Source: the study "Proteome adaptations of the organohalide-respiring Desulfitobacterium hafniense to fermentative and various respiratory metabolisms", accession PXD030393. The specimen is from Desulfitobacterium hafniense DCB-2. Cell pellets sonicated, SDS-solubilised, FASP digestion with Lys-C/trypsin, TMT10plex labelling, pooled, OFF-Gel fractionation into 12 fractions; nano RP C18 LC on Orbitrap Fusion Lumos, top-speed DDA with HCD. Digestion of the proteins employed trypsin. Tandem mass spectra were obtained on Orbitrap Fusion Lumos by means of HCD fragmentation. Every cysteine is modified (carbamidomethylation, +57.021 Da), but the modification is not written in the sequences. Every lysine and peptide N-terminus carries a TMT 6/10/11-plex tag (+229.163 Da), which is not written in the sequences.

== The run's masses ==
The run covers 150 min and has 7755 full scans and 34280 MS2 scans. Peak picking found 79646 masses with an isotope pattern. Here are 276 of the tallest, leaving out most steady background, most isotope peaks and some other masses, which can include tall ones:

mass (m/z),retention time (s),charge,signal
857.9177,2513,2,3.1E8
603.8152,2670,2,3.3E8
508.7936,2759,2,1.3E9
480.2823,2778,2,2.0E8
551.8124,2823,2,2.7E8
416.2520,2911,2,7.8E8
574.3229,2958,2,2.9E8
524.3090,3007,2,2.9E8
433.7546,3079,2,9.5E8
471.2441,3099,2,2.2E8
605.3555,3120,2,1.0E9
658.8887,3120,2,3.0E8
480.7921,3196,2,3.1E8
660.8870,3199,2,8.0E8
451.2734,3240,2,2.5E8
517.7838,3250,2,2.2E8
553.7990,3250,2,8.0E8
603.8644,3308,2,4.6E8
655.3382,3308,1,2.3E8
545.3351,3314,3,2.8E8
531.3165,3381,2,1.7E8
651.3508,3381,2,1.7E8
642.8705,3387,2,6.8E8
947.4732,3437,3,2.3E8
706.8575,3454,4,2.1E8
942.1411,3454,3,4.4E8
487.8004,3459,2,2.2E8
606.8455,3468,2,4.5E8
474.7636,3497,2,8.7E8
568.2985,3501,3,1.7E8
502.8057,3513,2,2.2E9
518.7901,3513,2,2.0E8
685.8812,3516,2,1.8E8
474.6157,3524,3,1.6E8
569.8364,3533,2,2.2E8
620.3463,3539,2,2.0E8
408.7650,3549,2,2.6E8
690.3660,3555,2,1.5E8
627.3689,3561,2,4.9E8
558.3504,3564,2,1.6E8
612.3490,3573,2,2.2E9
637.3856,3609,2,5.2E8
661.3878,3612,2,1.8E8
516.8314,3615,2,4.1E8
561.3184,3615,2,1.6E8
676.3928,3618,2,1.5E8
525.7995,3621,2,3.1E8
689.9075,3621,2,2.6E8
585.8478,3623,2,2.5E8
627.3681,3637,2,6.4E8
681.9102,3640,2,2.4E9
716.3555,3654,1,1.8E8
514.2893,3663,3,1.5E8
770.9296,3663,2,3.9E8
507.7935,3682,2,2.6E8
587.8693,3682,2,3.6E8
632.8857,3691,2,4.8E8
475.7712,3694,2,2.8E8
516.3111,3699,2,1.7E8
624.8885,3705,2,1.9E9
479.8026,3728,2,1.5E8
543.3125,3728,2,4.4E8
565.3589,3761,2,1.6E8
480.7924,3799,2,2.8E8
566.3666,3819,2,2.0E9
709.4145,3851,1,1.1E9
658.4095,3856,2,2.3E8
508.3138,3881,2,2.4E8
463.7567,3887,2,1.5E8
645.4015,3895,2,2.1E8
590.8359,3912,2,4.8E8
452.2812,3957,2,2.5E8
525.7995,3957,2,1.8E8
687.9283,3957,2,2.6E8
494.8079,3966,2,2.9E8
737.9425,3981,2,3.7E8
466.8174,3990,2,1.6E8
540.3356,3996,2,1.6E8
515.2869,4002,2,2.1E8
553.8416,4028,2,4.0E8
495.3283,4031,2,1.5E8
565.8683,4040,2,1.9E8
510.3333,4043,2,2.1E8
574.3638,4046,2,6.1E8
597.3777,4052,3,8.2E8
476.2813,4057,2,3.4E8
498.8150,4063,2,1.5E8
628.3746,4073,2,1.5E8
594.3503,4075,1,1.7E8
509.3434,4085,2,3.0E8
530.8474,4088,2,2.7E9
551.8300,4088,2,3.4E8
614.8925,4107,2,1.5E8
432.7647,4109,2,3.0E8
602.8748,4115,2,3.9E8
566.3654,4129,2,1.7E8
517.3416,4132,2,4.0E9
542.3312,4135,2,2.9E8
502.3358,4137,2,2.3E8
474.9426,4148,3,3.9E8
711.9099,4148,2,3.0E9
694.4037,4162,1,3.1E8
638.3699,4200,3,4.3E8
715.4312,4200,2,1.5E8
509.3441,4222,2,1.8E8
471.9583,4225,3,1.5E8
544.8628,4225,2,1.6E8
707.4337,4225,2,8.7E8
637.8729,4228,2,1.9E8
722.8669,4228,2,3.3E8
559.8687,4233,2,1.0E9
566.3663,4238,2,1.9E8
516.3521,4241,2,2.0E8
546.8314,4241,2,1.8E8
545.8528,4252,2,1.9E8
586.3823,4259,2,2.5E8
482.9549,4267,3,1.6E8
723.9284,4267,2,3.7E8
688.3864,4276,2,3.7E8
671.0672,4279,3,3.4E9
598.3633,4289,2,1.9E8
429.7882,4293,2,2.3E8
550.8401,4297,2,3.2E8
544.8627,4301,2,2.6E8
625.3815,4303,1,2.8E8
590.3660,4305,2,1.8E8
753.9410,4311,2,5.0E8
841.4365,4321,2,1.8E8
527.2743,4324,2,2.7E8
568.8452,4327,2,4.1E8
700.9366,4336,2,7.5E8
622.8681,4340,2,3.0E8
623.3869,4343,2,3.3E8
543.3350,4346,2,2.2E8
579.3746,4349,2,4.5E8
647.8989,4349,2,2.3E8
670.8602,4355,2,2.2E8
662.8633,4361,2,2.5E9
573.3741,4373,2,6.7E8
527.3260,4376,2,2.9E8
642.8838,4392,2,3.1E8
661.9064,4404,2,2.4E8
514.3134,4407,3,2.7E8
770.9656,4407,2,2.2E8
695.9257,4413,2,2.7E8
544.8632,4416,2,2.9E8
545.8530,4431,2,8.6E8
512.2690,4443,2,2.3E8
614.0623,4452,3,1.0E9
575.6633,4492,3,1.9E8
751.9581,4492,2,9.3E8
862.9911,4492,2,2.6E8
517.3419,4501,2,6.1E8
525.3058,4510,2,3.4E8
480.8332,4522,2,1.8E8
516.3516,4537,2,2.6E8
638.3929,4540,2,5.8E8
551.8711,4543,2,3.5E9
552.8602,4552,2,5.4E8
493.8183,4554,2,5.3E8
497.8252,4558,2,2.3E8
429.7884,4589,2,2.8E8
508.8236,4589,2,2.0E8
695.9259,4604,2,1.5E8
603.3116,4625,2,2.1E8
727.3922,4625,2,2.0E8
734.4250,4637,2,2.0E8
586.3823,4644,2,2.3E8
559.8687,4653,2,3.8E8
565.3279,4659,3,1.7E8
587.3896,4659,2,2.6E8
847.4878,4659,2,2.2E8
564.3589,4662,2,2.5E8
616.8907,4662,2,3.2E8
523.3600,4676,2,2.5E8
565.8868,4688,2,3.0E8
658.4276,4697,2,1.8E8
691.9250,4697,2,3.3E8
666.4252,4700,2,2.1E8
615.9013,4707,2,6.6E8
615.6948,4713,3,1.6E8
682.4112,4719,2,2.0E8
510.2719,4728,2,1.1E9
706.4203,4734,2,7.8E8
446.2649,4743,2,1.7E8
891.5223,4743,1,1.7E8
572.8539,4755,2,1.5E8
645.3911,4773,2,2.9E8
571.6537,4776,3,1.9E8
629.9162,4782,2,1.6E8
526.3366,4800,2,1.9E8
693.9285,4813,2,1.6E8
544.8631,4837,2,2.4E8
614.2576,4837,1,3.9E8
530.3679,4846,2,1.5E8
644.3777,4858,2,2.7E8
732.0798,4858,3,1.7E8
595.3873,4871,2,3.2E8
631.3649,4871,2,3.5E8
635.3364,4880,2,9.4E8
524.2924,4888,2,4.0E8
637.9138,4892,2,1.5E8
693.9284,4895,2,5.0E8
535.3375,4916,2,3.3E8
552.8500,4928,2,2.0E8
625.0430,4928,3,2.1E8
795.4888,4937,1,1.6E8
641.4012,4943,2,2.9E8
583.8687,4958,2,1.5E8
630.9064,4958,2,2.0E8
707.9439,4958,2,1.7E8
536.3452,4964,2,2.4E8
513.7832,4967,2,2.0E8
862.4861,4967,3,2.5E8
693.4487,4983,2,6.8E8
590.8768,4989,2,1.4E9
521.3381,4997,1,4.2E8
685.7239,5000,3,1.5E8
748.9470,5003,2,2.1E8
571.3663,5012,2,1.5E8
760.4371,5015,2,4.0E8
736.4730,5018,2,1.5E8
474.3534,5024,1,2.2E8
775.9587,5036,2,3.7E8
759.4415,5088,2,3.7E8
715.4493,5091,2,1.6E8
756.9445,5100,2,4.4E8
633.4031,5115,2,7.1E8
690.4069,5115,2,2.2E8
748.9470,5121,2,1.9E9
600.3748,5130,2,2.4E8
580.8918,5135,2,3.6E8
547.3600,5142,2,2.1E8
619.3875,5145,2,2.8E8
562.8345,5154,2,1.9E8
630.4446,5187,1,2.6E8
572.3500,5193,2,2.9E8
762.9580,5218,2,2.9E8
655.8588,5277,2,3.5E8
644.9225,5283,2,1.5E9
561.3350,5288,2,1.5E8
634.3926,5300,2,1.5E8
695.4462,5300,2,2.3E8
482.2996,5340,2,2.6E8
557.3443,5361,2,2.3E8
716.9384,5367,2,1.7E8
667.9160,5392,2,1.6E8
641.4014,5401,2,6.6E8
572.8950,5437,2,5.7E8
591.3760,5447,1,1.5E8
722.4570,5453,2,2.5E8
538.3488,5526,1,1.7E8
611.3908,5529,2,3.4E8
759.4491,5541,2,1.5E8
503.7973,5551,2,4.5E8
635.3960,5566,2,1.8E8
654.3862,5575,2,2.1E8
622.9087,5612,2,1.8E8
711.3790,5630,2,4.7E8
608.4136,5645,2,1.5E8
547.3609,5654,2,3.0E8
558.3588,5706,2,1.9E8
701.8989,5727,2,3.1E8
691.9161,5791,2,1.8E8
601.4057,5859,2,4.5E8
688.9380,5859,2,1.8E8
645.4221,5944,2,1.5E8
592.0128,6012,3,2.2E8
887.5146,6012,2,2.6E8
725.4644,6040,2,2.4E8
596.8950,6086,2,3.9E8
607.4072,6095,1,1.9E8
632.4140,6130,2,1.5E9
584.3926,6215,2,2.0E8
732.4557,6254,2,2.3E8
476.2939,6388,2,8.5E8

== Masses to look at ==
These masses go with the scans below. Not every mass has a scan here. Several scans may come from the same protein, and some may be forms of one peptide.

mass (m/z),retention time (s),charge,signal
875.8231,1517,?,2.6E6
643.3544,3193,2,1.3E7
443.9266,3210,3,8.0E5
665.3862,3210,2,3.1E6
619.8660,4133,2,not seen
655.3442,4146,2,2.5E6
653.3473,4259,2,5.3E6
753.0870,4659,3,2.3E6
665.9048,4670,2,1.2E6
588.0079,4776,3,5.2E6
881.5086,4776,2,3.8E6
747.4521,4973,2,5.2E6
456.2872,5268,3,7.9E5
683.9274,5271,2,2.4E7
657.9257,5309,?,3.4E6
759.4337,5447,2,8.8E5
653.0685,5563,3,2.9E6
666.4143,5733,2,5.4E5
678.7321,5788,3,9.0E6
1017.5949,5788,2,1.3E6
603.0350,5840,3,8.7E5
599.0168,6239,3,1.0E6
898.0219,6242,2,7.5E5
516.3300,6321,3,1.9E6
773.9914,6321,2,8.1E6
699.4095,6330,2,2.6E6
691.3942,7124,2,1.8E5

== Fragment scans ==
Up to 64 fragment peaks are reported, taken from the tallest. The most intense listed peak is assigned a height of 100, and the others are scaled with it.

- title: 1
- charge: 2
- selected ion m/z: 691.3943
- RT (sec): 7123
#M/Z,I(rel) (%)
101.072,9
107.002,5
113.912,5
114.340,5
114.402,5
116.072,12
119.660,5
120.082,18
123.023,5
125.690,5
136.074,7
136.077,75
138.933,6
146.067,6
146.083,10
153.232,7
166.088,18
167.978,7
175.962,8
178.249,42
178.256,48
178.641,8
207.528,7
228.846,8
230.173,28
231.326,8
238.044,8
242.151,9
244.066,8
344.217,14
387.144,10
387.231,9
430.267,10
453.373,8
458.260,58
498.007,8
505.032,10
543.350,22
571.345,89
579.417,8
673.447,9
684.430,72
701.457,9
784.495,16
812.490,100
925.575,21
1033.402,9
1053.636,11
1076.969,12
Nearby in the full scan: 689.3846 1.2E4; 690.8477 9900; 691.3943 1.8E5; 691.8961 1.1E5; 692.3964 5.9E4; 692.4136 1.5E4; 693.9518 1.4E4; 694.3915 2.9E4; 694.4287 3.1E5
Sequence: NNLLQLQYF
How sure: confident, 99%
From: Propeptide PepSY amd peptidase M4 (Dhaf_1316, B8G254)
Fragment annotation: 101.07 [Imm-Q] | 120.08 [Imm-F] | 136.08 [Imm-Y] | 166.09 [y1] | 230.17 [cleaved tag] | 242.15 [internal-LQ] | 344.22 [b1] | 430.27 [a2] | 458.26 [b2] | 543.35 [a3] | 571.35 [b3] | 684.43 [b4] | 784.50 [a5] | 812.49 [b5] | 925.58 [b6] | 1053.64 [b7]

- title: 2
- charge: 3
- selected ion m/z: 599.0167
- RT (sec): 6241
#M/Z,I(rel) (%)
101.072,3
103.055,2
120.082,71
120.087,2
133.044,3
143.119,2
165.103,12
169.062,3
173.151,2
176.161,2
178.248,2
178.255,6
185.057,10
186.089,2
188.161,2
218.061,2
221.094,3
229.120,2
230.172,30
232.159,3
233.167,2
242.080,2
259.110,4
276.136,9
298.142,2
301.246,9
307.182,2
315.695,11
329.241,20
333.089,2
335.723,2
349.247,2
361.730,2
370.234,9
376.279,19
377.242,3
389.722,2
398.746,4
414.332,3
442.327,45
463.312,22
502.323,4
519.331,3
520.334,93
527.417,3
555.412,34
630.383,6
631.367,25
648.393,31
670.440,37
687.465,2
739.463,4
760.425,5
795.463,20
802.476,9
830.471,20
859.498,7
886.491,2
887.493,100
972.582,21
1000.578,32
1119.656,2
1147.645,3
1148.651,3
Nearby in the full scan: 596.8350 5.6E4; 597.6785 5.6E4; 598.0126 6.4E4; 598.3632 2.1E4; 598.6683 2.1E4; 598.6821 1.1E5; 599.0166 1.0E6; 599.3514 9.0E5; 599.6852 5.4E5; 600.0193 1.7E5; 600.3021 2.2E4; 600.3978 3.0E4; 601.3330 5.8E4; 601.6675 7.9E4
Sequence: VLIDCGLFQGSK
How sure: confident, 99%
From: Beta-lactamase domain protein (Dhaf_2788, B8FX93)
Fragment annotation: 101.07 [Imm-Q] | 120.08 [Imm-F] | 133.04 [Imm-C(cam)] | 186.09 [internal-QG] | 218.06 [internal-CG] | 229.12 [internal-ID] | 230.17 [cleaved tag] | 232.16 [y2²⁺] | 276.14 [internal-FQ] | 301.25 [a1] | 315.70 [y4-H2O²⁺] | 329.24 [b1] | 333.09 [internal-DCG] | 376.28 [y1] | 389.72 [y5-NH3²⁺] | 414.33 [a2] | 442.33 [b2] | 463.31 [y2] | 502.32 [y3-H2O] | 520.33 [y3] | 527.42 [a3] | 555.41 [b3] | 630.38 [y4-H2O] | 631.37 [y4-NH3] | 648.39 [y4] | 670.44 [b4] | 795.46 [y5] | 802.48 [a5] | 830.47 [b5] | 859.50 [a6] | 887.49 [b6] | 972.58 [a7] | 1000.58 [b7] | 1119.66 [a8] | 1147.65 [b8] | 1148.65 [b8 13C]

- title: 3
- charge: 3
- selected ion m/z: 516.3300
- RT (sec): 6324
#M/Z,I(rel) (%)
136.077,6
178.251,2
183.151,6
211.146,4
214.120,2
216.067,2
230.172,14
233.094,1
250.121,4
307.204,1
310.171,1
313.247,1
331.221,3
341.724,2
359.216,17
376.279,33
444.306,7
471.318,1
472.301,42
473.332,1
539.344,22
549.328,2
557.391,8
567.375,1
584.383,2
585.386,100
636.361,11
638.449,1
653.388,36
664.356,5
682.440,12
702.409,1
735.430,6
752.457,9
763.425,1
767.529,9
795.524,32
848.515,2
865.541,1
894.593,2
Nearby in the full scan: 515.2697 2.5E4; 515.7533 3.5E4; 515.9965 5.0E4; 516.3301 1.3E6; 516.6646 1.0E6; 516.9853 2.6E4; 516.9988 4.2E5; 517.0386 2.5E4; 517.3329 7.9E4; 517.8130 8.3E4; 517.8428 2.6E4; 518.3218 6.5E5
Sequence: ELLPLVNYK
How sure: confident, 99%
From: FAD:protein FMN transferase (Dhaf_1499, B8FP26)
Fragment annotation: 136.08 [Imm-Y] | 183.15 [internal-LP-CO] | 211.15 [internal-LP] | 214.12 [internal-VN] | 230.17 [cleaved tag] | 331.22 [a1] | 359.22 [b1] | 376.28 [y1] | 444.31 [a2] | 472.30 [b2] | 539.34 [y2] | 557.39 [a3] | 567.38 [b3-H2O] | 585.39 [b3] | 636.36 [y3-NH3] | 653.39 [y3] | 682.44 [b4] | 735.43 [y4-NH3] | 752.46 [y4] | 767.53 [a5] | 795.52 [b5] | 848.52 [y5-NH3] | 865.54 [y5] | 894.59 [b6]

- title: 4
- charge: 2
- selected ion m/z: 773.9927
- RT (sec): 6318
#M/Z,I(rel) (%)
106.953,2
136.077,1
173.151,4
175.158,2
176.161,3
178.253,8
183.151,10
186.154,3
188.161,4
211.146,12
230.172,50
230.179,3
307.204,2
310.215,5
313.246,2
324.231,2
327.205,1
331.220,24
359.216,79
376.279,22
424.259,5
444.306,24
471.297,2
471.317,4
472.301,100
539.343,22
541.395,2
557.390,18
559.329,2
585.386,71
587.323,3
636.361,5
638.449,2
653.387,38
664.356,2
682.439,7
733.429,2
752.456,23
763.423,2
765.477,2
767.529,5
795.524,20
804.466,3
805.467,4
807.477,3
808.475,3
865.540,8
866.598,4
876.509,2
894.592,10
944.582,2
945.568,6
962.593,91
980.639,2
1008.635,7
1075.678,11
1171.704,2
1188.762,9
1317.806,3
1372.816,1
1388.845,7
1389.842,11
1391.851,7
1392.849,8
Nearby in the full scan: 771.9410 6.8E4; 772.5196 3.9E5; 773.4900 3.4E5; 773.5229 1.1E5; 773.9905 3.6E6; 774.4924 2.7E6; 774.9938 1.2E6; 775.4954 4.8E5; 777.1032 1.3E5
Same neutral mass as scan 3, at another charge and at about the same time. The peaks in common include scan 3's b4, b5, b6, y1, y2, y3, y4 and y5.
Sequence: ELLPLVNYK
How sure: confident, 99%
From: FAD:protein FMN transferase (Dhaf_1499, B8FP26)
Fragment annotation: 136.08 [Imm-Y] | 183.15 [internal-LP-CO] | 211.15 [internal-LP] | 230.17 [cleaved tag] | 310.22 [internal-PLV] | 324.23 [internal-LLP] | 327.21 [internal-LVN] | 331.22 [a1] | 359.22 [b1] | 376.28 [y1] | 424.26 [internal-PLVN] | 444.31 [a2] | 472.30 [b2] | 539.34 [y2] | 557.39 [a3] | 585.39 [b3] | 587.32 [internal-PLVNY] | 636.36 [y3-NH3] | 653.39 [y3] | 682.44 [b4] | 752.46 [y4] | 765.48 [precursor-NH3²⁺] | 767.53 [a5] | 795.52 [b5] | 865.54 [y5] | 866.60 [a6] | 894.59 [b6] | 945.57 [y6-NH3] | 962.59 [y6] | 980.64 [a7] | 1008.64 [b7] | 1075.68 [y7] | 1171.70 [b8] | 1188.76 [y8]

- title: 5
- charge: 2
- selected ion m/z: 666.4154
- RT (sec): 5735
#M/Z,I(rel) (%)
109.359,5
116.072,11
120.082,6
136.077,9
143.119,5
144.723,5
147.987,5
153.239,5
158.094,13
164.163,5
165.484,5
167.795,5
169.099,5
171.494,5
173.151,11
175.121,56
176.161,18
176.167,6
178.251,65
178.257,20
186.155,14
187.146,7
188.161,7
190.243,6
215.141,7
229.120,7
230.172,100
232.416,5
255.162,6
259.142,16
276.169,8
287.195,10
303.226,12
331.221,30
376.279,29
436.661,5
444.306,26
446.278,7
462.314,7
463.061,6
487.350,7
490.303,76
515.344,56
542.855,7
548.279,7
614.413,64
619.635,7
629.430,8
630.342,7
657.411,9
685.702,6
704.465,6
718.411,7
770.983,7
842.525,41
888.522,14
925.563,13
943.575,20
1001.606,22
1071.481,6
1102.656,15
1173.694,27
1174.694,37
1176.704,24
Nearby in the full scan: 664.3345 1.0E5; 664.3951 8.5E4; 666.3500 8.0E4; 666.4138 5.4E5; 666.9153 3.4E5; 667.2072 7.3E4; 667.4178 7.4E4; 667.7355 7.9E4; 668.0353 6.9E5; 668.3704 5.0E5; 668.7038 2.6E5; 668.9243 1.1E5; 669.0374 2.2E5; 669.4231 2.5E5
Sequence: TLAVIDTITR
How sure: confident, 99%
From: Beta-lactamase domain protein (Dhaf_2788, B8FX93)
Fragment annotation: 158.09 [y1-NH3] | 175.12 [y1] | 187.15 [internal-TI-CO] | 215.14 [internal-TI] | 229.12 [internal-ID] | 230.17 [cleaved tag] | 259.14 [y2-NH3] | 276.17 [y2] | 303.23 [a1] | 331.22 [b1] | 444.31 [b2] | 487.35 [a3] | 490.30 [y4] | 515.34 [b3] | 614.41 [b4] | 657.41 [precursor-H2O²⁺] | 718.41 [y6] | 842.53 [b6] | 888.52 [y8] | 925.56 [b7-H2O] | 943.58 [b7] | 1001.61 [y9]

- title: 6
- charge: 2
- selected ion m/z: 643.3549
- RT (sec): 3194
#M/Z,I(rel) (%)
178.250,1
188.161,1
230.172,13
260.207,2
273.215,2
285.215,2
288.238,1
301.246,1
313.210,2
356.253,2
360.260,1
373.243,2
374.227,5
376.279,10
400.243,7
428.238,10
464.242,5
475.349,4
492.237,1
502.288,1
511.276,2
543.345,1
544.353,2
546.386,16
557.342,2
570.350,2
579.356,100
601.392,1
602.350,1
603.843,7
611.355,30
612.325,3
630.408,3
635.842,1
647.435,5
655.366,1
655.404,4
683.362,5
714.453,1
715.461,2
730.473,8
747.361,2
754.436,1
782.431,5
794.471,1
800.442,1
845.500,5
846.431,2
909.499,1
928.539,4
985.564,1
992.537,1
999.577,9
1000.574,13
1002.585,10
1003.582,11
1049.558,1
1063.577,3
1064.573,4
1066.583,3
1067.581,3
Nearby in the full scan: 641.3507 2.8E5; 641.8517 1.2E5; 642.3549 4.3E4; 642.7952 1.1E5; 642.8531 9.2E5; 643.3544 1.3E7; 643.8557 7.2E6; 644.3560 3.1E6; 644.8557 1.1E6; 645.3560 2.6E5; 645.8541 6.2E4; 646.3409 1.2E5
Sequence: M(ox)DM(ox)TAVK
How sure: probable, 90%
From: Flagellar protein FlaG protein (Dhaf_4190, B8FTV5)
Fragment annotation: 230.17 [cleaved tag] | 376.28 [y1] | 428.24 [b2-CH4SO] | 464.24 [a2] | 475.35 [y2] | 492.24 [b2] | 546.39 [y3] | 611.36 [precursor-CH4SO²⁺] | 630.41 [y4-NH3] | 647.44 [y4] | 730.47 [y5-CH4SO] | 747.36 [b5-CH4SO] | 794.47 [y5] | 845.50 [y6-CH4SO] | 846.43 [b6-CH4SO] | 909.50 [y6]

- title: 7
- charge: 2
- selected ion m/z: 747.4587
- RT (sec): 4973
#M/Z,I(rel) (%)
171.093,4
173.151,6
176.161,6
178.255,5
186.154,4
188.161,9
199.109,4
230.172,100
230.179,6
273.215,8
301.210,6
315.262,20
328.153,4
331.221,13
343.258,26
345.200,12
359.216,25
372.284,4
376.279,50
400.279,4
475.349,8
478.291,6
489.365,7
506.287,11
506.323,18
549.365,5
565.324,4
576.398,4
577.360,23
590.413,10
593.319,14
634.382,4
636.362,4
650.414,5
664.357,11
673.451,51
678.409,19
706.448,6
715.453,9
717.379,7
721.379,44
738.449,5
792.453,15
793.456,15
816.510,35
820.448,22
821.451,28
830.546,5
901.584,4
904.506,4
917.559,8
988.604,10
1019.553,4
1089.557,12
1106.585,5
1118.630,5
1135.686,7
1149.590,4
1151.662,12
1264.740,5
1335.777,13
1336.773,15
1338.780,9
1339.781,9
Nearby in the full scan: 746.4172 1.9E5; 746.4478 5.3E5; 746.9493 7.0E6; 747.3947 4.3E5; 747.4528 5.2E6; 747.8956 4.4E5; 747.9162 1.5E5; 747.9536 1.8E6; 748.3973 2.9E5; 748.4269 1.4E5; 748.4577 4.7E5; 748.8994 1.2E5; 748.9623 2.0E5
Sequence: IYATPETIK
How sure: confident, 99%
From: Beta-lactamase domain protein (Dhaf_2788, B8FX93)
Fragment annotation: 230.17 [cleaved tag] | 315.26 [a1] | 328.15 [internal-TPE] | 343.26 [b1] | 376.28 [y1] | 489.37 [y2] | 506.32 [b2] | 549.37 [a3] | 577.36 [b3] | 590.41 [y3] | 650.41 [a4] | 678.41 [b4] | 738.45 [precursor-H2O²⁺] | 816.51 [y5] | 904.51 [b6] | 917.56 [y6] | 988.60 [y7] | 1118.63 [b8] | 1151.66 [y8]
Further peaks fit a co-eluting peptide: EFSAGVPTVK/2 at m/z 746.95, with 475.35 [y2] | 506.29 [b2] | 576.40 [y3] | 593.32 [b3] | 664.36 [b4] | 673.45 [y4] | 721.38 [b5] | 820.45 [b6]

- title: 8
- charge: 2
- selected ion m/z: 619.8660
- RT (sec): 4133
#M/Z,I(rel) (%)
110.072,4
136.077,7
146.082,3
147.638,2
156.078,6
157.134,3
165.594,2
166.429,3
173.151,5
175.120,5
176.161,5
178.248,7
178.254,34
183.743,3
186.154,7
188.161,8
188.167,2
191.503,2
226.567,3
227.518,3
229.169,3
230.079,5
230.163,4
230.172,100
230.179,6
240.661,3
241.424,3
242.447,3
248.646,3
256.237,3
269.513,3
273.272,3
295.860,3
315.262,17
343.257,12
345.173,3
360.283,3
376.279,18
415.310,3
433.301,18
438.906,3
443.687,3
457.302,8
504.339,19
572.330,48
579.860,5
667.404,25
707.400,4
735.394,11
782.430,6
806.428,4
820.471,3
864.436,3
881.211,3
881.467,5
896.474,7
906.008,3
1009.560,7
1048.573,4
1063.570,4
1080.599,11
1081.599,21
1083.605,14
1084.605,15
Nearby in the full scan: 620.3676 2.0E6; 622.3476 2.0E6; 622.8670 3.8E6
Sequence: LNDYAGK
How sure: confident, 99%
From: FAD:protein FMN transferase (Dhaf_1499, B8FP26)
Fragment annotation: 136.08 [Imm-Y] | 230.17 [cleaved tag] | 315.26 [a1] | 343.26 [b1] | 376.28 [y1] | 433.30 [y2] | 457.30 [b2] | 504.34 [y3] | 572.33 [b3] | 667.40 [y4] | 707.40 [a4] | 735.39 [b4] | 782.43 [y5] | 806.43 [b5] | 896.47 [y6]

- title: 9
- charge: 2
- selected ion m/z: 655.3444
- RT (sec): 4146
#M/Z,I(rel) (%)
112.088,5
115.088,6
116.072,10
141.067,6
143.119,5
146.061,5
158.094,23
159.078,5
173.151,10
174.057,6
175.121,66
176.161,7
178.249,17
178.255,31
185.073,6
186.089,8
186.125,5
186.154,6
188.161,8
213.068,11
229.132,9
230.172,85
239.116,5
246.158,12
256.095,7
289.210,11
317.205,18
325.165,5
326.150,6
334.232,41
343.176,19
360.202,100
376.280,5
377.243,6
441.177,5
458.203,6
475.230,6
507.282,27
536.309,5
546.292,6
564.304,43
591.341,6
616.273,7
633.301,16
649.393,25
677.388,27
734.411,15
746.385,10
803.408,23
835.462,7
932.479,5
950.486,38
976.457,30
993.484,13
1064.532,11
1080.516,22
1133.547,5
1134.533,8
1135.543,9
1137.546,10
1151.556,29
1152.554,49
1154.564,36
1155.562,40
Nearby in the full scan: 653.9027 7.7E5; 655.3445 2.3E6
Sequence: SW(kyn)GIGTDNAR
How sure: probable, 90%
From: FAD:protein FMN transferase (Dhaf_1499, B8FP26)
Fragment annotation: 112.09 [Imm-R-NH3] | 141.07 [internal-GT-H2O] | 158.09 [y1-NH3] | 159.08 [internal-GT] | 175.12 [y1] | 186.09 [internal-NA] | 229.13 [y2-NH3] | 230.17 [cleaved tag] | 246.16 [y2] | 289.21 [a1] | 317.21 [b1] | 343.18 [y3-NH3] | 360.20 [y3] | 458.20 [y4-NH3] | 475.23 [y4] | 507.28 [b2] | 536.31 [a3] | 546.29 [b3-H2O] | 564.30 [b3] | 616.27 [y6-NH3] | 633.30 [y6] | 649.39 [a4] | 677.39 [b4] | 734.41 [b5] | 746.39 [y7] | 803.41 [y8] | 835.46 [b6] | 932.48 [b7-H2O] | 950.49 [b7] | 976.46 [y9-NH3] | 993.48 [y9] | 1064.53 [b8]

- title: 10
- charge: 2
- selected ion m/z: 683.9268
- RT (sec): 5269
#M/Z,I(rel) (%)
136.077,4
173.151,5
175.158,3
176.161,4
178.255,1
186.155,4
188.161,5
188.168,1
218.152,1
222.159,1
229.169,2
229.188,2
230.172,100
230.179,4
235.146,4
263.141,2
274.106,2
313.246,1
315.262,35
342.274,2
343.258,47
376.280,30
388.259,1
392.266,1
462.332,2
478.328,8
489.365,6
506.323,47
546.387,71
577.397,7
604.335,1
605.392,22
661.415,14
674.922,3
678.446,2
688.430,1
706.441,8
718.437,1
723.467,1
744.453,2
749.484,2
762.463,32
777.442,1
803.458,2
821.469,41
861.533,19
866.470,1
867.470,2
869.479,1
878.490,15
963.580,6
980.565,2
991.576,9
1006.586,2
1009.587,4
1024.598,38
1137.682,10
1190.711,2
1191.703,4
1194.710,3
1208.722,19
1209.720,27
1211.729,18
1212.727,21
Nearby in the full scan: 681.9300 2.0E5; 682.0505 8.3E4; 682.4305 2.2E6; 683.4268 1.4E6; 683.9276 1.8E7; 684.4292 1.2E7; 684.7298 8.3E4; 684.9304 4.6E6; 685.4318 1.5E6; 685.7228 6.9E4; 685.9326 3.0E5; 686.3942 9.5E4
Sequence: IYVTDGLK
How sure: confident, 99%
From: FAD:protein FMN transferase (Dhaf_1499, B8FP26)
Fragment annotation: 136.08 [Imm-Y] | 230.17 [cleaved tag] | 235.15 [internal-YV-CO] | 263.14 [internal-YV] | 274.11 [internal-TDG] | 315.26 [a1] | 343.26 [b1] | 376.28 [y1] | 478.33 [a2] | 489.37 [y2] | 506.32 [b2] | 546.39 [y3] | 577.40 [a3] | 605.39 [b3] | 661.42 [y4] | 674.92 [precursor-H2O²⁺] | 678.45 [a4] | 688.43 [b4-H2O] | 706.44 [b4] | 744.45 [y5-H2O] | 762.46 [y5] | 803.46 [b5-H2O] | 821.47 [b5] | 861.53 [y6] | 878.49 [b6] | 963.58 [a7] | 991.58 [b7] | 1006.59 [y7-H2O] | 1024.60 [y7]

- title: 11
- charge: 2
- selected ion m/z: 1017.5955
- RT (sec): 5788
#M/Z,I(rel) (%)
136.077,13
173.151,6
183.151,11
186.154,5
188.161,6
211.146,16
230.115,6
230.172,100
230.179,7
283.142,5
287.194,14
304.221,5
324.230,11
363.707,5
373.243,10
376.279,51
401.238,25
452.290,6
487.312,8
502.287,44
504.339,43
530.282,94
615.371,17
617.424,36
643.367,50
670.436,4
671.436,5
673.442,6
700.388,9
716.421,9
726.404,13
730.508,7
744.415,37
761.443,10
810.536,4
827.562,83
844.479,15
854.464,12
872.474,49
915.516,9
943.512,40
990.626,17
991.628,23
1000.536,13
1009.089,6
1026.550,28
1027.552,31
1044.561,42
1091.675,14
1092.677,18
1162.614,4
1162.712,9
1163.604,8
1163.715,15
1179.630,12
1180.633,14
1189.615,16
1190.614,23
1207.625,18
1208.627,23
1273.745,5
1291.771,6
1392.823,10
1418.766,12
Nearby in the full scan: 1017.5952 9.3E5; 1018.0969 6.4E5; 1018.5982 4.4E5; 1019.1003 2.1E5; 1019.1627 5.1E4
Sequence: GNELTQATYPLLQK
How sure: confident, 99%
From: Phosphate acyltransferase (plsX, B8FRS7)
Fragment annotation: 136.08 [Imm-Y] | 183.15 [internal-PL-CO] | 211.15 [internal-PL] | 230.12 [internal-TQ] | 230.17 [cleaved tag] | 287.19 [b1] | 324.23 [internal-PLL] | 373.24 [a2] | 376.28 [y1] | 401.24 [b2] | 452.29 [internal-PLLQ] | 487.31 [y2-NH3] | 502.29 [a3] | 504.34 [y2] | 530.28 [b3] | 615.37 [a4] | 617.42 [y3] | 643.37 [b4] | 716.42 [a5] | 726.40 [b5-H2O] | 730.51 [y4] | 744.42 [b5] | 810.54 [y5-NH3] | 827.56 [y5] | 844.48 [a6] | 854.46 [b6-H2O] | 872.47 [b6] | 915.52 [a7] | 943.51 [b7] | 990.63 [y6] | 1009.09 [precursor-NH3²⁺] | 1026.55 [b8-H2O] | 1027.55 [b8-H2O 13C] | 1044.56 [b8] | 1091.68 [y7] | 1092.68 [y7 13C] | 1162.71 [y8] | 1179.63 [a9] | 1180.63 [a9 13C] | 1189.62 [b9-H2O] | 1190.61 [b9-H2O 13C] | 1207.63 [b9] | 1208.63 [b9 13C] | 1273.75 [y9-NH3]

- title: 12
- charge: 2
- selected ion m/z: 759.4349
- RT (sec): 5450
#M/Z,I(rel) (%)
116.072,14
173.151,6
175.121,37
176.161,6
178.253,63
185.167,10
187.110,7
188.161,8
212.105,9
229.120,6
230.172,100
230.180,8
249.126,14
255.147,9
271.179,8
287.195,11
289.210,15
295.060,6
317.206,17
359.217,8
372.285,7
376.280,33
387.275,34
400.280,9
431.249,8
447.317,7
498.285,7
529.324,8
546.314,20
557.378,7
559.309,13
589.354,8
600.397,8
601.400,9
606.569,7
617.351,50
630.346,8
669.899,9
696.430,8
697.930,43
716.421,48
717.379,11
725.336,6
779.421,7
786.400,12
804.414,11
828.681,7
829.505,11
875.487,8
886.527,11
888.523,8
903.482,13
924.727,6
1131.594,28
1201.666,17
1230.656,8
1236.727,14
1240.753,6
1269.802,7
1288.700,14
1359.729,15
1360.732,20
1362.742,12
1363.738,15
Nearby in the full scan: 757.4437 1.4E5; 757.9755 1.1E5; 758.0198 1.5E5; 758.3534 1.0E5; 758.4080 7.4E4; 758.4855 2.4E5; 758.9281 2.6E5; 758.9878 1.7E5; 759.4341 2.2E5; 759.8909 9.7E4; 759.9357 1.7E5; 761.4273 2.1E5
Sequence: SNQASSVLDVLR
How sure: confident, 99%
From: HI0933 family protein (Dhaf_4030, B8FT24)
Fragment annotation: 175.12 [y1] | 230.17 [cleaved tag] | 271.18 [y2-NH3] | 289.21 [a1] | 317.21 [b1] | 387.28 [y3] | 431.25 [b2] | 559.31 [b3] | 630.35 [b4] | 717.38 [b5] | 786.40 [b6-H2O] | 804.41 [b6] | 875.49 [a7] | 888.52 [y8] | 903.48 [b7] | 1131.59 [b9] | 1201.67 [y11] | 1230.66 [b10]

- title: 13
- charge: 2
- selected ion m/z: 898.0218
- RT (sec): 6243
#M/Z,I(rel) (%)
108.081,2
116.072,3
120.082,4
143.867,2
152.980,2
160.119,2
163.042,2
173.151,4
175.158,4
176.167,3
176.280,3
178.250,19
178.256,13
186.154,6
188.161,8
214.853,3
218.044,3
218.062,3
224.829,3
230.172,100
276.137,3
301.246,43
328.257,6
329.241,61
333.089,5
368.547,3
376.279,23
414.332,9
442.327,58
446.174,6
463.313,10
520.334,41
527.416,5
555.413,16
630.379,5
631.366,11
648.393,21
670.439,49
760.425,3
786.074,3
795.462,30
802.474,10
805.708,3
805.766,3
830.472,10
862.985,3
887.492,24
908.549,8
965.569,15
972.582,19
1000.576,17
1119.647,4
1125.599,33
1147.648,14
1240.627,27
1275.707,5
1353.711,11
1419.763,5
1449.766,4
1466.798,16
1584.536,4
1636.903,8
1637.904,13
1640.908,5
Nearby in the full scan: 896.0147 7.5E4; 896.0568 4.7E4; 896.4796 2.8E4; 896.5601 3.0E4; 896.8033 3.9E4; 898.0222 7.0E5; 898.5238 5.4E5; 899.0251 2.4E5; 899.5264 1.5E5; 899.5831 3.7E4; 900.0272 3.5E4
The same neutral mass as scan 2, in a different charge state and at about the same time. The peaks in common include scan 2's b6, b7, b8, y1, y2, y3, y4 and y5.
Sequence: VLIDCGLFQGSK
How sure: confident, 99%
From: Beta-lactamase domain protein (Dhaf_2788, B8FX93)
Fragment annotation: 120.08 [Imm-F] | 218.06 [internal-CG] | 230.17 [cleaved tag] | 276.14 [internal-FQ] | 301.25 [a1] | 329.24 [b1] | 333.09 [internal-DCG] | 376.28 [y1] | 414.33 [a2] | 442.33 [b2] | 446.17 [internal-IDCG] | 463.31 [y2] | 520.33 [y3] | 527.42 [a3] | 555.41 [b3] | 630.38 [y4-H2O] | 631.37 [y4-NH3] | 648.39 [y4] | 670.44 [b4] | 795.46 [y5] | 802.47 [a5] | 830.47 [b5] | 887.49 [b6] | 908.55 [y6] | 965.57 [y7] | 972.58 [a7] | 1000.58 [b7] | 1119.65 [a8] | 1125.60 [y8] | 1147.65 [b8] | 1240.63 [y9] | 1275.71 [b9] | 1353.71 [y10] | 1419.76 [b11] | 1449.77 [y11-NH3] | 1466.80 [y11]

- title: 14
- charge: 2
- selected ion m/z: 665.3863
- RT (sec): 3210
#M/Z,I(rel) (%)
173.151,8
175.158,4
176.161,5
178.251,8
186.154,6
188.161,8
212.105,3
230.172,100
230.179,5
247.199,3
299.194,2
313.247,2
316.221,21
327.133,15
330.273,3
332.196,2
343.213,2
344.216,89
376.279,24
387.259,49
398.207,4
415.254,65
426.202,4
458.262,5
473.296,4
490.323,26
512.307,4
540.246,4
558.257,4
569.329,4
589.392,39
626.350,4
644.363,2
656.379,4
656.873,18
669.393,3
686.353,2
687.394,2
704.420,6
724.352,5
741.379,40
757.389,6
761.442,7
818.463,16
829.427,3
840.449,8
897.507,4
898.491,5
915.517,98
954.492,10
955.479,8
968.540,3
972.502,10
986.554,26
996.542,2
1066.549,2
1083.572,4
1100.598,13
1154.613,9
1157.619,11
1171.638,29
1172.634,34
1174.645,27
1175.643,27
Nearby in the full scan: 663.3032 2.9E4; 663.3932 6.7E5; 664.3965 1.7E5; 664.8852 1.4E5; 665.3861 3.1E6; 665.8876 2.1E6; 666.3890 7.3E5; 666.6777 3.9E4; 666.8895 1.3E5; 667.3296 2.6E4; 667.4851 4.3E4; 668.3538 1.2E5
Sequence: NAPGGDVNK
How sure: confident, 99%
From: FAD:protein FMN transferase (Dhaf_1499, B8FP26)
Fragment annotation: 212.11 [internal-PGG] | 230.17 [cleaved tag] | 316.22 [a1] | 327.13 [internal-PGGD] | 344.22 [b1] | 376.28 [y1] | 387.26 [a2] | 415.25 [b2] | 426.20 [internal-PGGDV] | 458.26 [y7²⁺] | 473.30 [y2-NH3] | 490.32 [y2] | 512.31 [b3] | 540.25 [internal-PGGDVN] | 569.33 [b4] | 589.39 [y3] | 626.35 [b5] | 656.38 [precursor-H2O²⁺] | 656.87 [precursor-NH3²⁺] | 687.39 [y4-NH3] | 704.42 [y4] | 724.35 [b6-NH3] | 741.38 [b6] | 761.44 [y5] | 818.46 [y6] | 840.45 [b7] | 897.51 [y7-H2O] | 898.49 [y7-NH3] | 915.52 [y7] | 954.49 [b8] | 968.54 [y8-H2O] | 986.55 [y8]

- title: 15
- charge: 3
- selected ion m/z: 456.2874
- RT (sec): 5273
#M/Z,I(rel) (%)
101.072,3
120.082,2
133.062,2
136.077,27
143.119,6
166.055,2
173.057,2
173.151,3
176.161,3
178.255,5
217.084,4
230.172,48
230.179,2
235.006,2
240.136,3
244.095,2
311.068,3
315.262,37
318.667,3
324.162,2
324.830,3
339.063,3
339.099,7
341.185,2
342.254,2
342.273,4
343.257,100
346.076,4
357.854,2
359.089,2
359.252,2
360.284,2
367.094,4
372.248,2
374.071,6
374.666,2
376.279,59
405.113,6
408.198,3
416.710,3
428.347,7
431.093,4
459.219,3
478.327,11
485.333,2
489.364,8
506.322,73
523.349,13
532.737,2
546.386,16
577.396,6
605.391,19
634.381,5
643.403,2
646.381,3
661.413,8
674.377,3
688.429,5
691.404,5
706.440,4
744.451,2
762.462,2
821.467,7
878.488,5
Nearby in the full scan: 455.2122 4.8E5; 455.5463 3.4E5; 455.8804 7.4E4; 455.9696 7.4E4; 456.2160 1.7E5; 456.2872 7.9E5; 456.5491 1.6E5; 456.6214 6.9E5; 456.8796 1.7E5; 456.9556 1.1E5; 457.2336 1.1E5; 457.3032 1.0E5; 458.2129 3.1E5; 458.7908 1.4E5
Same neutral mass as scan 10, at another charge and at about the same time. Shared peaks include scan 10's b4, b5, b6, y1, y2, y3, y4 and y5.
Sequence: IYVTDGLK
How sure: confident, 99%
From: FAD:protein FMN transferase (Dhaf_1499, B8FP26)
Fragment annotation: 136.08 [Imm-Y] | 173.06 [internal-DG] | 217.08 [internal-TD] | 230.17 [cleaved tag] | 315.26 [a1] | 343.26 [b1] | 359.25 [y1-NH3] | 376.28 [y1] | 478.33 [a2] | 489.36 [y2] | 506.32 [b2] | 546.39 [y3] | 577.40 [a3] | 605.39 [b3] | 643.40 [y4-H2O] | 661.41 [y4] | 688.43 [b4-H2O] | 706.44 [b4] | 744.45 [y5-H2O] | 762.46 [y5] | 821.47 [b5] | 878.49 [b6]

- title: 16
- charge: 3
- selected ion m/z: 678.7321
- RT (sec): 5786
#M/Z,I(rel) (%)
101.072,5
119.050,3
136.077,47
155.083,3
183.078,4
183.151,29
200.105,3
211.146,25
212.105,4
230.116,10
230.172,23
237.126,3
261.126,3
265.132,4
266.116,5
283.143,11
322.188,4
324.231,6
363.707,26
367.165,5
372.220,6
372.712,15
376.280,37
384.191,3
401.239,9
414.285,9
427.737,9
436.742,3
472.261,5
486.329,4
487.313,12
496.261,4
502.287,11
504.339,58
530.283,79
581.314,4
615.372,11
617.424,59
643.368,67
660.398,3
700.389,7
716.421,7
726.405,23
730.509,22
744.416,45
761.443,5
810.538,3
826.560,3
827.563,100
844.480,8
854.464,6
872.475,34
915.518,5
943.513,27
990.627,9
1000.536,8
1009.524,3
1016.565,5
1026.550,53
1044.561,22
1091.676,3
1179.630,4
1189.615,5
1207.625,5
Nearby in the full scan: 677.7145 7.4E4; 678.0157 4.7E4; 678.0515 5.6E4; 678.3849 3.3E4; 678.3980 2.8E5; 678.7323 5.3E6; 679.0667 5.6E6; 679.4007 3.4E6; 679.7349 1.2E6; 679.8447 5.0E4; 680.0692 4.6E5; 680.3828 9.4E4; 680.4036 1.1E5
The same neutral mass as scan 11, in a different charge state and at about the same time. Recurring here: that scan's b9, y1, y2, y3, y4, y5, y6 and y7.
Sequence: GNELTQATYPLLQK
How sure: confident, 99%
From: Phosphate acyltransferase (plsX, B8FRS7)
Fragment annotation: 101.07 [Imm-Q] | 136.08 [Imm-Y] | 183.15 [internal-PL-CO] | 200.11 [internal-QA] | 211.15 [internal-PL] | 212.11 [internal-TQ-H2O] | 230.12 [internal-TQ] | 230.17 [cleaved tag] | 261.13 [internal-YP] | 324.23 [internal-PLL] | 376.28 [y1] | 401.24 [b2] | 414.29 [y5²⁺] | 486.33 [y2-H2O] | 487.31 [y2-NH3] | 502.29 [a3] | 504.34 [y2] | 530.28 [b3] | 615.37 [a4] | 617.42 [y3] | 643.37 [b4] | 716.42 [a5] | 726.41 [b5-H2O] | 730.51 [y4] | 744.42 [b5] | 810.54 [y5-NH3] | 827.56 [y5] | 844.48 [a6] | 854.46 [b6-H2O] | 872.48 [b6] | 915.52 [a7] | 943.51 [b7] | 990.63 [y6] | 1016.57 [a8] | 1026.55 [b8-H2O] | 1044.56 [b8] | 1091.68 [y7] | 1179.63 [a9] | 1189.62 [b9-H2O] | 1207.63 [b9]

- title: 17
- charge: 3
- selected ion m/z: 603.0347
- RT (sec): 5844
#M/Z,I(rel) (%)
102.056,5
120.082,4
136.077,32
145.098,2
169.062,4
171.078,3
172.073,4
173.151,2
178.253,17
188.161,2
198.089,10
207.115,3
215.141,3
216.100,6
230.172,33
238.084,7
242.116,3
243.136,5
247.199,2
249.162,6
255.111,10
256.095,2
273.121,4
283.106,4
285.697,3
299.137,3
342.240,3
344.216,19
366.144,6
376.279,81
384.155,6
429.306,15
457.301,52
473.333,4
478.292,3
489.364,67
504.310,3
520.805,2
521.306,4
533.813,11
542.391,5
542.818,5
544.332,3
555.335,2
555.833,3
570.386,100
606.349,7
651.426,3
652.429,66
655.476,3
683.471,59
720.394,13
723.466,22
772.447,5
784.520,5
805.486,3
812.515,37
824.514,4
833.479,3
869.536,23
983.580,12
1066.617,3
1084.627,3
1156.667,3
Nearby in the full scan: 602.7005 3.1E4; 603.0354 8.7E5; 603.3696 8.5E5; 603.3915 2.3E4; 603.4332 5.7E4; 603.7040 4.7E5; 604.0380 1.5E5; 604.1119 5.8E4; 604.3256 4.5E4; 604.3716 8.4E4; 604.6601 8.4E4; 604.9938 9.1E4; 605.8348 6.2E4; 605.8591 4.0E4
Sequence: NLLIEGNTAYLK
How sure: confident, 99%
From: FAD:protein FMN transferase (Dhaf_1499, B8FP26)
Fragment annotation: 102.06 [Imm-E] | 136.08 [Imm-Y] | 172.07 [internal-GN] | 198.09 [internal-NT-H2O] | 215.14 [internal-IE-CO] | 216.10 [internal-NT] | 230.17 [cleaved tag] | 243.14 [internal-IE] | 255.11 [internal-GNT-H2O] | 273.12 [internal-GNT] | 344.22 [b1] | 376.28 [y1] | 429.31 [a2] | 457.30 [b2] | 489.36 [y2] | 542.39 [a3] | 570.39 [b3] | 652.43 [y3] | 655.48 [a4] | 683.47 [b4] | 723.47 [y4] | 784.52 [a5] | 812.52 [b5] | 824.51 [y5] | 869.54 [b6] | 983.58 [b7] | 1066.62 [b8-H2O] | 1084.63 [b8]

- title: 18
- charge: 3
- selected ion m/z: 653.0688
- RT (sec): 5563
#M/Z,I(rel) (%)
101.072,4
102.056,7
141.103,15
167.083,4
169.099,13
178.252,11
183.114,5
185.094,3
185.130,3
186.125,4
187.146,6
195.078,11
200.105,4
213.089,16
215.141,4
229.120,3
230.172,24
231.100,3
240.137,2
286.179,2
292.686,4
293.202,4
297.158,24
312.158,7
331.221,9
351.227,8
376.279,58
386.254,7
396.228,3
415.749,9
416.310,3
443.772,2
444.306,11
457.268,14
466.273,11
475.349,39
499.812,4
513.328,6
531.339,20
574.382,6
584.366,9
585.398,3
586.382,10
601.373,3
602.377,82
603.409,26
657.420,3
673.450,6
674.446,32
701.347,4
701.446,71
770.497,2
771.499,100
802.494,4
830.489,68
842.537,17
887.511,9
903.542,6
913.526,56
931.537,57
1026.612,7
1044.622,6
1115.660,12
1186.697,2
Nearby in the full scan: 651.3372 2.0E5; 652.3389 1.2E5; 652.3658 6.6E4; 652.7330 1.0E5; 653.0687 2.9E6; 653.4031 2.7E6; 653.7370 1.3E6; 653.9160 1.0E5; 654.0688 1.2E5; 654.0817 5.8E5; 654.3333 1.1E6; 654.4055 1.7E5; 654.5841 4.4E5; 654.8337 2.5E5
Sequence: TISAVETIAAPAQVK
How sure: confident, 99%
From: Propeptide PepSY amd peptidase M4 (Dhaf_1316, B8G254)
Fragment annotation: 101.07 [Imm-Q] | 102.06 [Imm-E] | 141.10 [internal-AP-CO] | 169.10 [internal-AP] | 185.13 [internal-IA] | 187.15 [internal-TI-CO] | 200.11 [internal-AQ] | 213.09 [internal-ET-H2O] | 215.14 [internal-TI] | 229.12 [internal-VE] | 230.17 [cleaved tag] | 231.10 [internal-ET] | 240.14 [internal-AAP] | 286.18 [internal-TIA] | 297.16 [internal-PAQ] | 331.22 [b1] | 376.28 [y1] | 386.25 [y5²⁺] | 396.23 [internal-PAQV] | 416.31 [a2] | 444.31 [b2] | 475.35 [y2] | 513.33 [b3-H2O] | 531.34 [b3] | 574.38 [a4] | 584.37 [b4-H2O] | 585.40 [y3-H2O] | 586.38 [y3-NH3] | 602.38 [b4] | 603.41 [y3] | 657.42 [y4-NH3] | 673.45 [a5] | 674.45 [y4] | 701.45 [b5] | 771.50 [y5] | 802.49 [a6] | 830.49 [b6] | 842.54 [y6] | 903.54 [a7] | 913.53 [b7-H2O] | 931.54 [b7] | 1026.61 [b8-H2O] | 1044.62 [b8] | 1115.66 [b9] | 1186.70 [b10]

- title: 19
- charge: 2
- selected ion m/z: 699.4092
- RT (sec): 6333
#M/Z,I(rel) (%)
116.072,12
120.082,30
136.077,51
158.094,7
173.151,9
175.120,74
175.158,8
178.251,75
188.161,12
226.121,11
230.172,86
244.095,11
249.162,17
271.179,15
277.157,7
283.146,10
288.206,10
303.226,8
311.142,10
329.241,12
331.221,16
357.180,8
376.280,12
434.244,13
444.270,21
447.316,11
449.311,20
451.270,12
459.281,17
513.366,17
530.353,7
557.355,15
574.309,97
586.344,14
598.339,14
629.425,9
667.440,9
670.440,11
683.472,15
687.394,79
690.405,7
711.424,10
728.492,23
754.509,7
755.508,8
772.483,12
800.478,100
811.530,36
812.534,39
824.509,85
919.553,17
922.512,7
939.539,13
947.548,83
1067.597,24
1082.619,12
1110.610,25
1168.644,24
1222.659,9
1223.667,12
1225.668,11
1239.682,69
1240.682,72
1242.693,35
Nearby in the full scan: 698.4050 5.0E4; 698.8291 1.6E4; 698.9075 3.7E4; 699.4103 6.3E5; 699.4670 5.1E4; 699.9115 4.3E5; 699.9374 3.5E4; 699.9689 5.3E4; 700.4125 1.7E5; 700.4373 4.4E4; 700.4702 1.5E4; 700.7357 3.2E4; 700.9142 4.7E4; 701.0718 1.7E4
Sequence: TQDLLFYIR
How sure: confident, 99%
From: Beta-lactamase domain protein (Dhaf_2788, B8FX93)
Fragment annotation: 120.08 [Imm-F] | 136.08 [Imm-Y] | 158.09 [y1-NH3] | 175.12 [y1] | 230.17 [cleaved tag] | 244.10 [internal-QD] | 249.16 [internal-YI-CO] | 271.18 [y2-NH3] | 277.16 [internal-YI] | 283.15 [internal-FY-CO] | 288.21 [y2] | 303.23 [a1] | 311.14 [internal-FY] | 331.22 [b1] | 357.18 [internal-QDL] | 434.24 [y3-NH3] | 451.27 [y3] | 459.28 [b2] | 574.31 [b3] | 598.34 [y4] | 687.39 [b4] | 690.41 [precursor-H2O²⁺] | 711.42 [y5] | 772.48 [a5] | 800.48 [b5] | 824.51 [y6] | 919.55 [a6] | 922.51 [y7-NH3] | 939.54 [y7] | 947.55 [b6] | 1067.60 [y8] | 1082.62 [a7] | 1110.61 [b7]

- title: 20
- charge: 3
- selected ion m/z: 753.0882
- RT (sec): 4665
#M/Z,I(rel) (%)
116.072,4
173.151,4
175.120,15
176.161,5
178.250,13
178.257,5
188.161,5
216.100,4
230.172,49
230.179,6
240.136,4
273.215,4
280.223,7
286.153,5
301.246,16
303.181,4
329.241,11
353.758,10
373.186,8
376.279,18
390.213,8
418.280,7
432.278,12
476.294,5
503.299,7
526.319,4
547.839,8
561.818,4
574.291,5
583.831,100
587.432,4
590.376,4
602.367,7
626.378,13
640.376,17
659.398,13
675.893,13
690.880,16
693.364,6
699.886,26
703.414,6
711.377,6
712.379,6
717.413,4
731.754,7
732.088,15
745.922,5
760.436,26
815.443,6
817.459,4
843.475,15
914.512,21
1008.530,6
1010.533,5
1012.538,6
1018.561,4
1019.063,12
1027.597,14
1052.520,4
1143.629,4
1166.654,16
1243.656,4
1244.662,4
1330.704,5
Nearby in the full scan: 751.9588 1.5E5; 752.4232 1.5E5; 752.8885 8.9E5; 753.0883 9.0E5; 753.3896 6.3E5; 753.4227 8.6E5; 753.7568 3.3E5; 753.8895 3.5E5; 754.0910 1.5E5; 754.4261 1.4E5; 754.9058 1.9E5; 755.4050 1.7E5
Sequence: KFESTDIAM(ox)GTVISQR
How sure: confident, 99%
From: FAD:protein FMN transferase (Dhaf_1499, B8FP26)
Fragment annotation: 175.12 [y1] | 230.17 [cleaved tag] | 286.15 [y2-NH3] | 303.18 [y2] | 373.19 [y3-NH3] | 390.21 [y3] | 432.28 [b3²⁺] | 503.30 [y4] | 526.32 [b5²⁺] | 583.83 [b6²⁺] | 587.43 [b1] | 602.37 [y5] | 640.38 [b7²⁺] | 675.89 [b8²⁺] | 703.41 [y6] | 731.75 [precursor-CH4SO³⁺] | 732.09 [precursor-CH4SO³⁺ 13C] | 760.44 [y7] | 843.48 [y8-CH4SO] | 914.51 [y9-CH4SO] | 1027.60 [y10-CH4SO] | 1166.65 [b6] | 1330.70 [y13-CH4SO]

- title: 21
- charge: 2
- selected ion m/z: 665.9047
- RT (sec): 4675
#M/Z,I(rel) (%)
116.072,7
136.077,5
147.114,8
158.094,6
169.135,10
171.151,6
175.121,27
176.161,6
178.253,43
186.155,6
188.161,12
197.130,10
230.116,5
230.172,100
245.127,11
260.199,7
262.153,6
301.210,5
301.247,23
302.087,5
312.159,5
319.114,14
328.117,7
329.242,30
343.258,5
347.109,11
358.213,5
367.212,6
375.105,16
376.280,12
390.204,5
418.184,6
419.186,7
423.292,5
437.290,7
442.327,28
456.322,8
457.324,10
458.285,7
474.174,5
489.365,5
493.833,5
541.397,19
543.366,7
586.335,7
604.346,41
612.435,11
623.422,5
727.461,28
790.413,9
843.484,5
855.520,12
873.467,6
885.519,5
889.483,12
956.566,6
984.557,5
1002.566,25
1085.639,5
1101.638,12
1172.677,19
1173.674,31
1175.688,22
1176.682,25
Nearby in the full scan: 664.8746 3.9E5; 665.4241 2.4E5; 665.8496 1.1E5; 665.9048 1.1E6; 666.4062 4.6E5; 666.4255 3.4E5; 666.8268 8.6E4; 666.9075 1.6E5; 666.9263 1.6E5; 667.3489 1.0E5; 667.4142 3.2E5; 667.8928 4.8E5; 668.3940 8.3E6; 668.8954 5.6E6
Sequence: VLVADQTLSR
How sure: confident, 99%
From: Metal dependent phosphohydrolase (Dhaf_1030, B8FZL6)
Fragment annotation: 158.09 [y1-NH3] | 175.12 [y1] | 230.17 [cleaved tag] | 245.13 [y2-NH3] | 262.15 [y2] | 301.25 [a1] | 329.24 [b1] | 358.21 [y3-NH3] | 442.33 [b2] | 541.40 [b3] | 586.34 [y5-H2O] | 604.35 [y5] | 612.44 [b4] | 727.46 [b5] | 790.41 [y7] | 855.52 [b6] | 889.48 [y8] | 956.57 [b7] | 984.56 [y9-H2O] | 1002.57 [y9]

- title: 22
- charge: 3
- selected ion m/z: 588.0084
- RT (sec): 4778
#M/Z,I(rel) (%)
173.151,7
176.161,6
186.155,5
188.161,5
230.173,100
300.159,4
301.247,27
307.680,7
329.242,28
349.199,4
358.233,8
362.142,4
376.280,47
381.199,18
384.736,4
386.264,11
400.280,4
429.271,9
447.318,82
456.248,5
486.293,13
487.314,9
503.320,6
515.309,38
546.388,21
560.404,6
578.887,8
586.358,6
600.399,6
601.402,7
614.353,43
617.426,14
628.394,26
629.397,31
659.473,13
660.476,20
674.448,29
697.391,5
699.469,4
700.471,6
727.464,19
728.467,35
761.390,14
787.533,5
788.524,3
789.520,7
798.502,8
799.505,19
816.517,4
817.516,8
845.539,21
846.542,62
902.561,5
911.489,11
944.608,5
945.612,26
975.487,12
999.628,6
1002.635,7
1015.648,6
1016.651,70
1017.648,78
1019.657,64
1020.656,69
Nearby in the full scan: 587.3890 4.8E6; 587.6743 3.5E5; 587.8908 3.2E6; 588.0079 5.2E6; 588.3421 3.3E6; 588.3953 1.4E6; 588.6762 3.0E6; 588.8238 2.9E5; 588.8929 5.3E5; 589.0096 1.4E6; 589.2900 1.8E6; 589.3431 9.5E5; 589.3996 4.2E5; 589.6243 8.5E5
Sequence: QAGQM(ox)VDLGGIAK
How sure: confident, 99%
From: FAD:protein FMN transferase (Dhaf_1499, B8FP26)
Fragment annotation: 230.17 [cleaved tag] | 358.23 [b1] | 362.14 [internal-M(ox)VD] | 376.28 [y1] | 429.27 [b2] | 447.32 [y2] | 486.29 [b3] | 560.40 [y3] | 586.36 [a4] | 600.40 [y4-NH3] | 614.35 [b4] | 617.43 [y4] | 674.45 [y5] | 697.39 [b5-CH4SO] | 761.39 [b5] | 787.53 [y6] | 902.56 [y7] | 911.49 [b7-CH4SO] | 975.49 [b7]
Further peaks fit a co-eluting peptide: VGELVAK/2 at m/z 587.39, with 386.26 [b2] | 515.31 [b3] | 546.39 [y3] | 628.39 [b4] | 659.47 [y4] | 727.46 [b5] | 798.50 [b6] | 845.54 [y6]

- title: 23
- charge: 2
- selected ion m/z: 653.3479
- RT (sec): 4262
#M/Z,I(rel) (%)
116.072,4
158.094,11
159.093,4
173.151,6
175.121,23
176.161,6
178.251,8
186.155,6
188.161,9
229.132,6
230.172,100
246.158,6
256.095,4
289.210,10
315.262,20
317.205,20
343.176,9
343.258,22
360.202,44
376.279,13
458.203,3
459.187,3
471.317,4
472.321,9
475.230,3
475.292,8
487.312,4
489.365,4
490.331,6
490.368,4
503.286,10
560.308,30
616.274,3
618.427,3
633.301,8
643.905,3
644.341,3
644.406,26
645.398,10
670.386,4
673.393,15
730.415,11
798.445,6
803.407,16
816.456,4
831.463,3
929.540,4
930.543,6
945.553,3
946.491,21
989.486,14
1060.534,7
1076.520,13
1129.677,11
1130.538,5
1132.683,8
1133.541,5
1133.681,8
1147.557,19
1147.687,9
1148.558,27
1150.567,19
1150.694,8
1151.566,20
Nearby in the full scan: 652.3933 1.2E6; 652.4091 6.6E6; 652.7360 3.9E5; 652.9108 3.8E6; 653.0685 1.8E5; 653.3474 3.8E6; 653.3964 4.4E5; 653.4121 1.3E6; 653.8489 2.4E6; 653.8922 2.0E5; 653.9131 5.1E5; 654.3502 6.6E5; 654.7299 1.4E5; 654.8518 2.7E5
Against scan 9, this peptide measures about 3.99 Da lighter. Shared peaks include that scan's b1, y1, y2, y3, y4, y6 and y8. Shifted by that mass: that scan's b2 to 503.29, b3 to 560.31, b4 to 673.39, b5 to 730.42, b6 to 831.46.
Sequence: SWGIGTDNAR
How sure: confident, 99%
From: FAD:protein FMN transferase (Dhaf_1499, B8FP26)
Fragment annotation: 158.09 [y1-NH3] | 159.09 [Imm-W] | 175.12 [y1] | 229.13 [y2-NH3] | 230.17 [cleaved tag] | 246.16 [y2] | 289.21 [a1] | 317.21 [b1] | 343.18 [y3-NH3] | 360.20 [y3] | 458.20 [y4-NH3] | 475.23 [y4] | 475.29 [a2] | 503.29 [b2] | 560.31 [b3] | 616.27 [y6-NH3] | 633.30 [y6] | 644.34 [precursor-H2O²⁺] | 645.40 [a4] | 673.39 [b4] | 730.42 [b5] | 803.41 [y8] | 831.46 [b6] | 946.49 [b7] | 989.49 [y9] | 1060.53 [b8]

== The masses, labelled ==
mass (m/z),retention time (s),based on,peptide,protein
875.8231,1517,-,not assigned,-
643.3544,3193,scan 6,M(ox)DM(ox)TAVK,Flagellar protein FlaG protein (B8FTV5)
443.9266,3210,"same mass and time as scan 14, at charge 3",NAPGGDVNK,FAD:protein FMN transferase (B8FP26)
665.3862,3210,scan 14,NAPGGDVNK,FAD:protein FMN transferase (B8FP26)
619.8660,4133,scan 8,LNDYAGK,FAD:protein FMN transferase (B8FP26)
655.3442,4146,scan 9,SW(kyn)GIGTDNAR,FAD:protein FMN transferase (B8FP26)
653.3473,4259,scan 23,SWGIGTDNAR,FAD:protein FMN transferase (B8FP26)
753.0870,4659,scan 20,KFESTDIAM(ox)GTVISQR,FAD:protein FMN transferase (B8FP26)
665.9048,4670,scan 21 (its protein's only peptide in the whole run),VLVADQTLSR,Metal dependent phosphohydrolase (B8FZL6) (rests on one peptide)
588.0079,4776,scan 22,QAGQM(ox)VDLGGIAK,FAD:protein FMN transferase (B8FP26)
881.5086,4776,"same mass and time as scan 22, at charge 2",QAGQM(ox)VDLGGIAK,FAD:protein FMN transferase (B8FP26)
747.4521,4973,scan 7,IYATPETIK,Beta-lactamase domain protein (B8FX93)
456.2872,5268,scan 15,IYVTDGLK,FAD:protein FMN transferase (B8FP26)
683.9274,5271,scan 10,IYVTDGLK,FAD:protein FMN transferase (B8FP26)
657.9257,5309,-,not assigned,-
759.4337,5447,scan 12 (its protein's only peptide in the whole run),SNQASSVLDVLR,HI0933 family protein (B8FT24) (rests on one peptide)
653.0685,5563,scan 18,TISAVETIAAPAQVK,Propeptide PepSY amd peptidase M4 (B8G254)
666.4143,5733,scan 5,TLAVIDTITR,Beta-lactamase domain protein (B8FX93)
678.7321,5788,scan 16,GNELTQATYPLLQK,plsX
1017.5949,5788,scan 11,GNELTQATYPLLQK,plsX
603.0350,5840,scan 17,NLLIEGNTAYLK,FAD:protein FMN transferase (B8FP26)
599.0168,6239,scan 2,VLIDCGLFQGSK,Beta-lactamase domain protein (B8FX93)
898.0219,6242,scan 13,VLIDCGLFQGSK,Beta-lactamase domain protein (B8FX93)
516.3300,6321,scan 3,ELLPLVNYK,FAD:protein FMN transferase (B8FP26)
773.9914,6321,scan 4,ELLPLVNYK,FAD:protein FMN transferase (B8FP26)
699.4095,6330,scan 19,TQDLLFYIR,Beta-lactamase domain protein (B8FX93)
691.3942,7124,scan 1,NNLLQLQYF,Propeptide PepSY amd peptidase M4 (B8G254)

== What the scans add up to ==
- Scans 1 and 18: 2 peptides of Propeptide PepSY amd peptidase M4 (Dhaf_1316, B8G254). These scans cover residues 37-51 and 236-244 of its 742 residues.
- Scans 2, 5, 7, 13 and 19: 4 peptides of Beta-lactamase domain protein (Dhaf_2788, B8FX93). These scans cover residues 26-37, 82-90, 253-261 and 550-559 of its 570 residues.
- Scans 3, 4, 8, 9, 10, 14, 15, 17, 20, 22 and 23: 8 peptides of FAD:protein FMN transferase (Dhaf_1499, B8FP26). These scans cover residues 63-78, 105-120, 157-166, 175-208 and 356-363 of its 380 residues.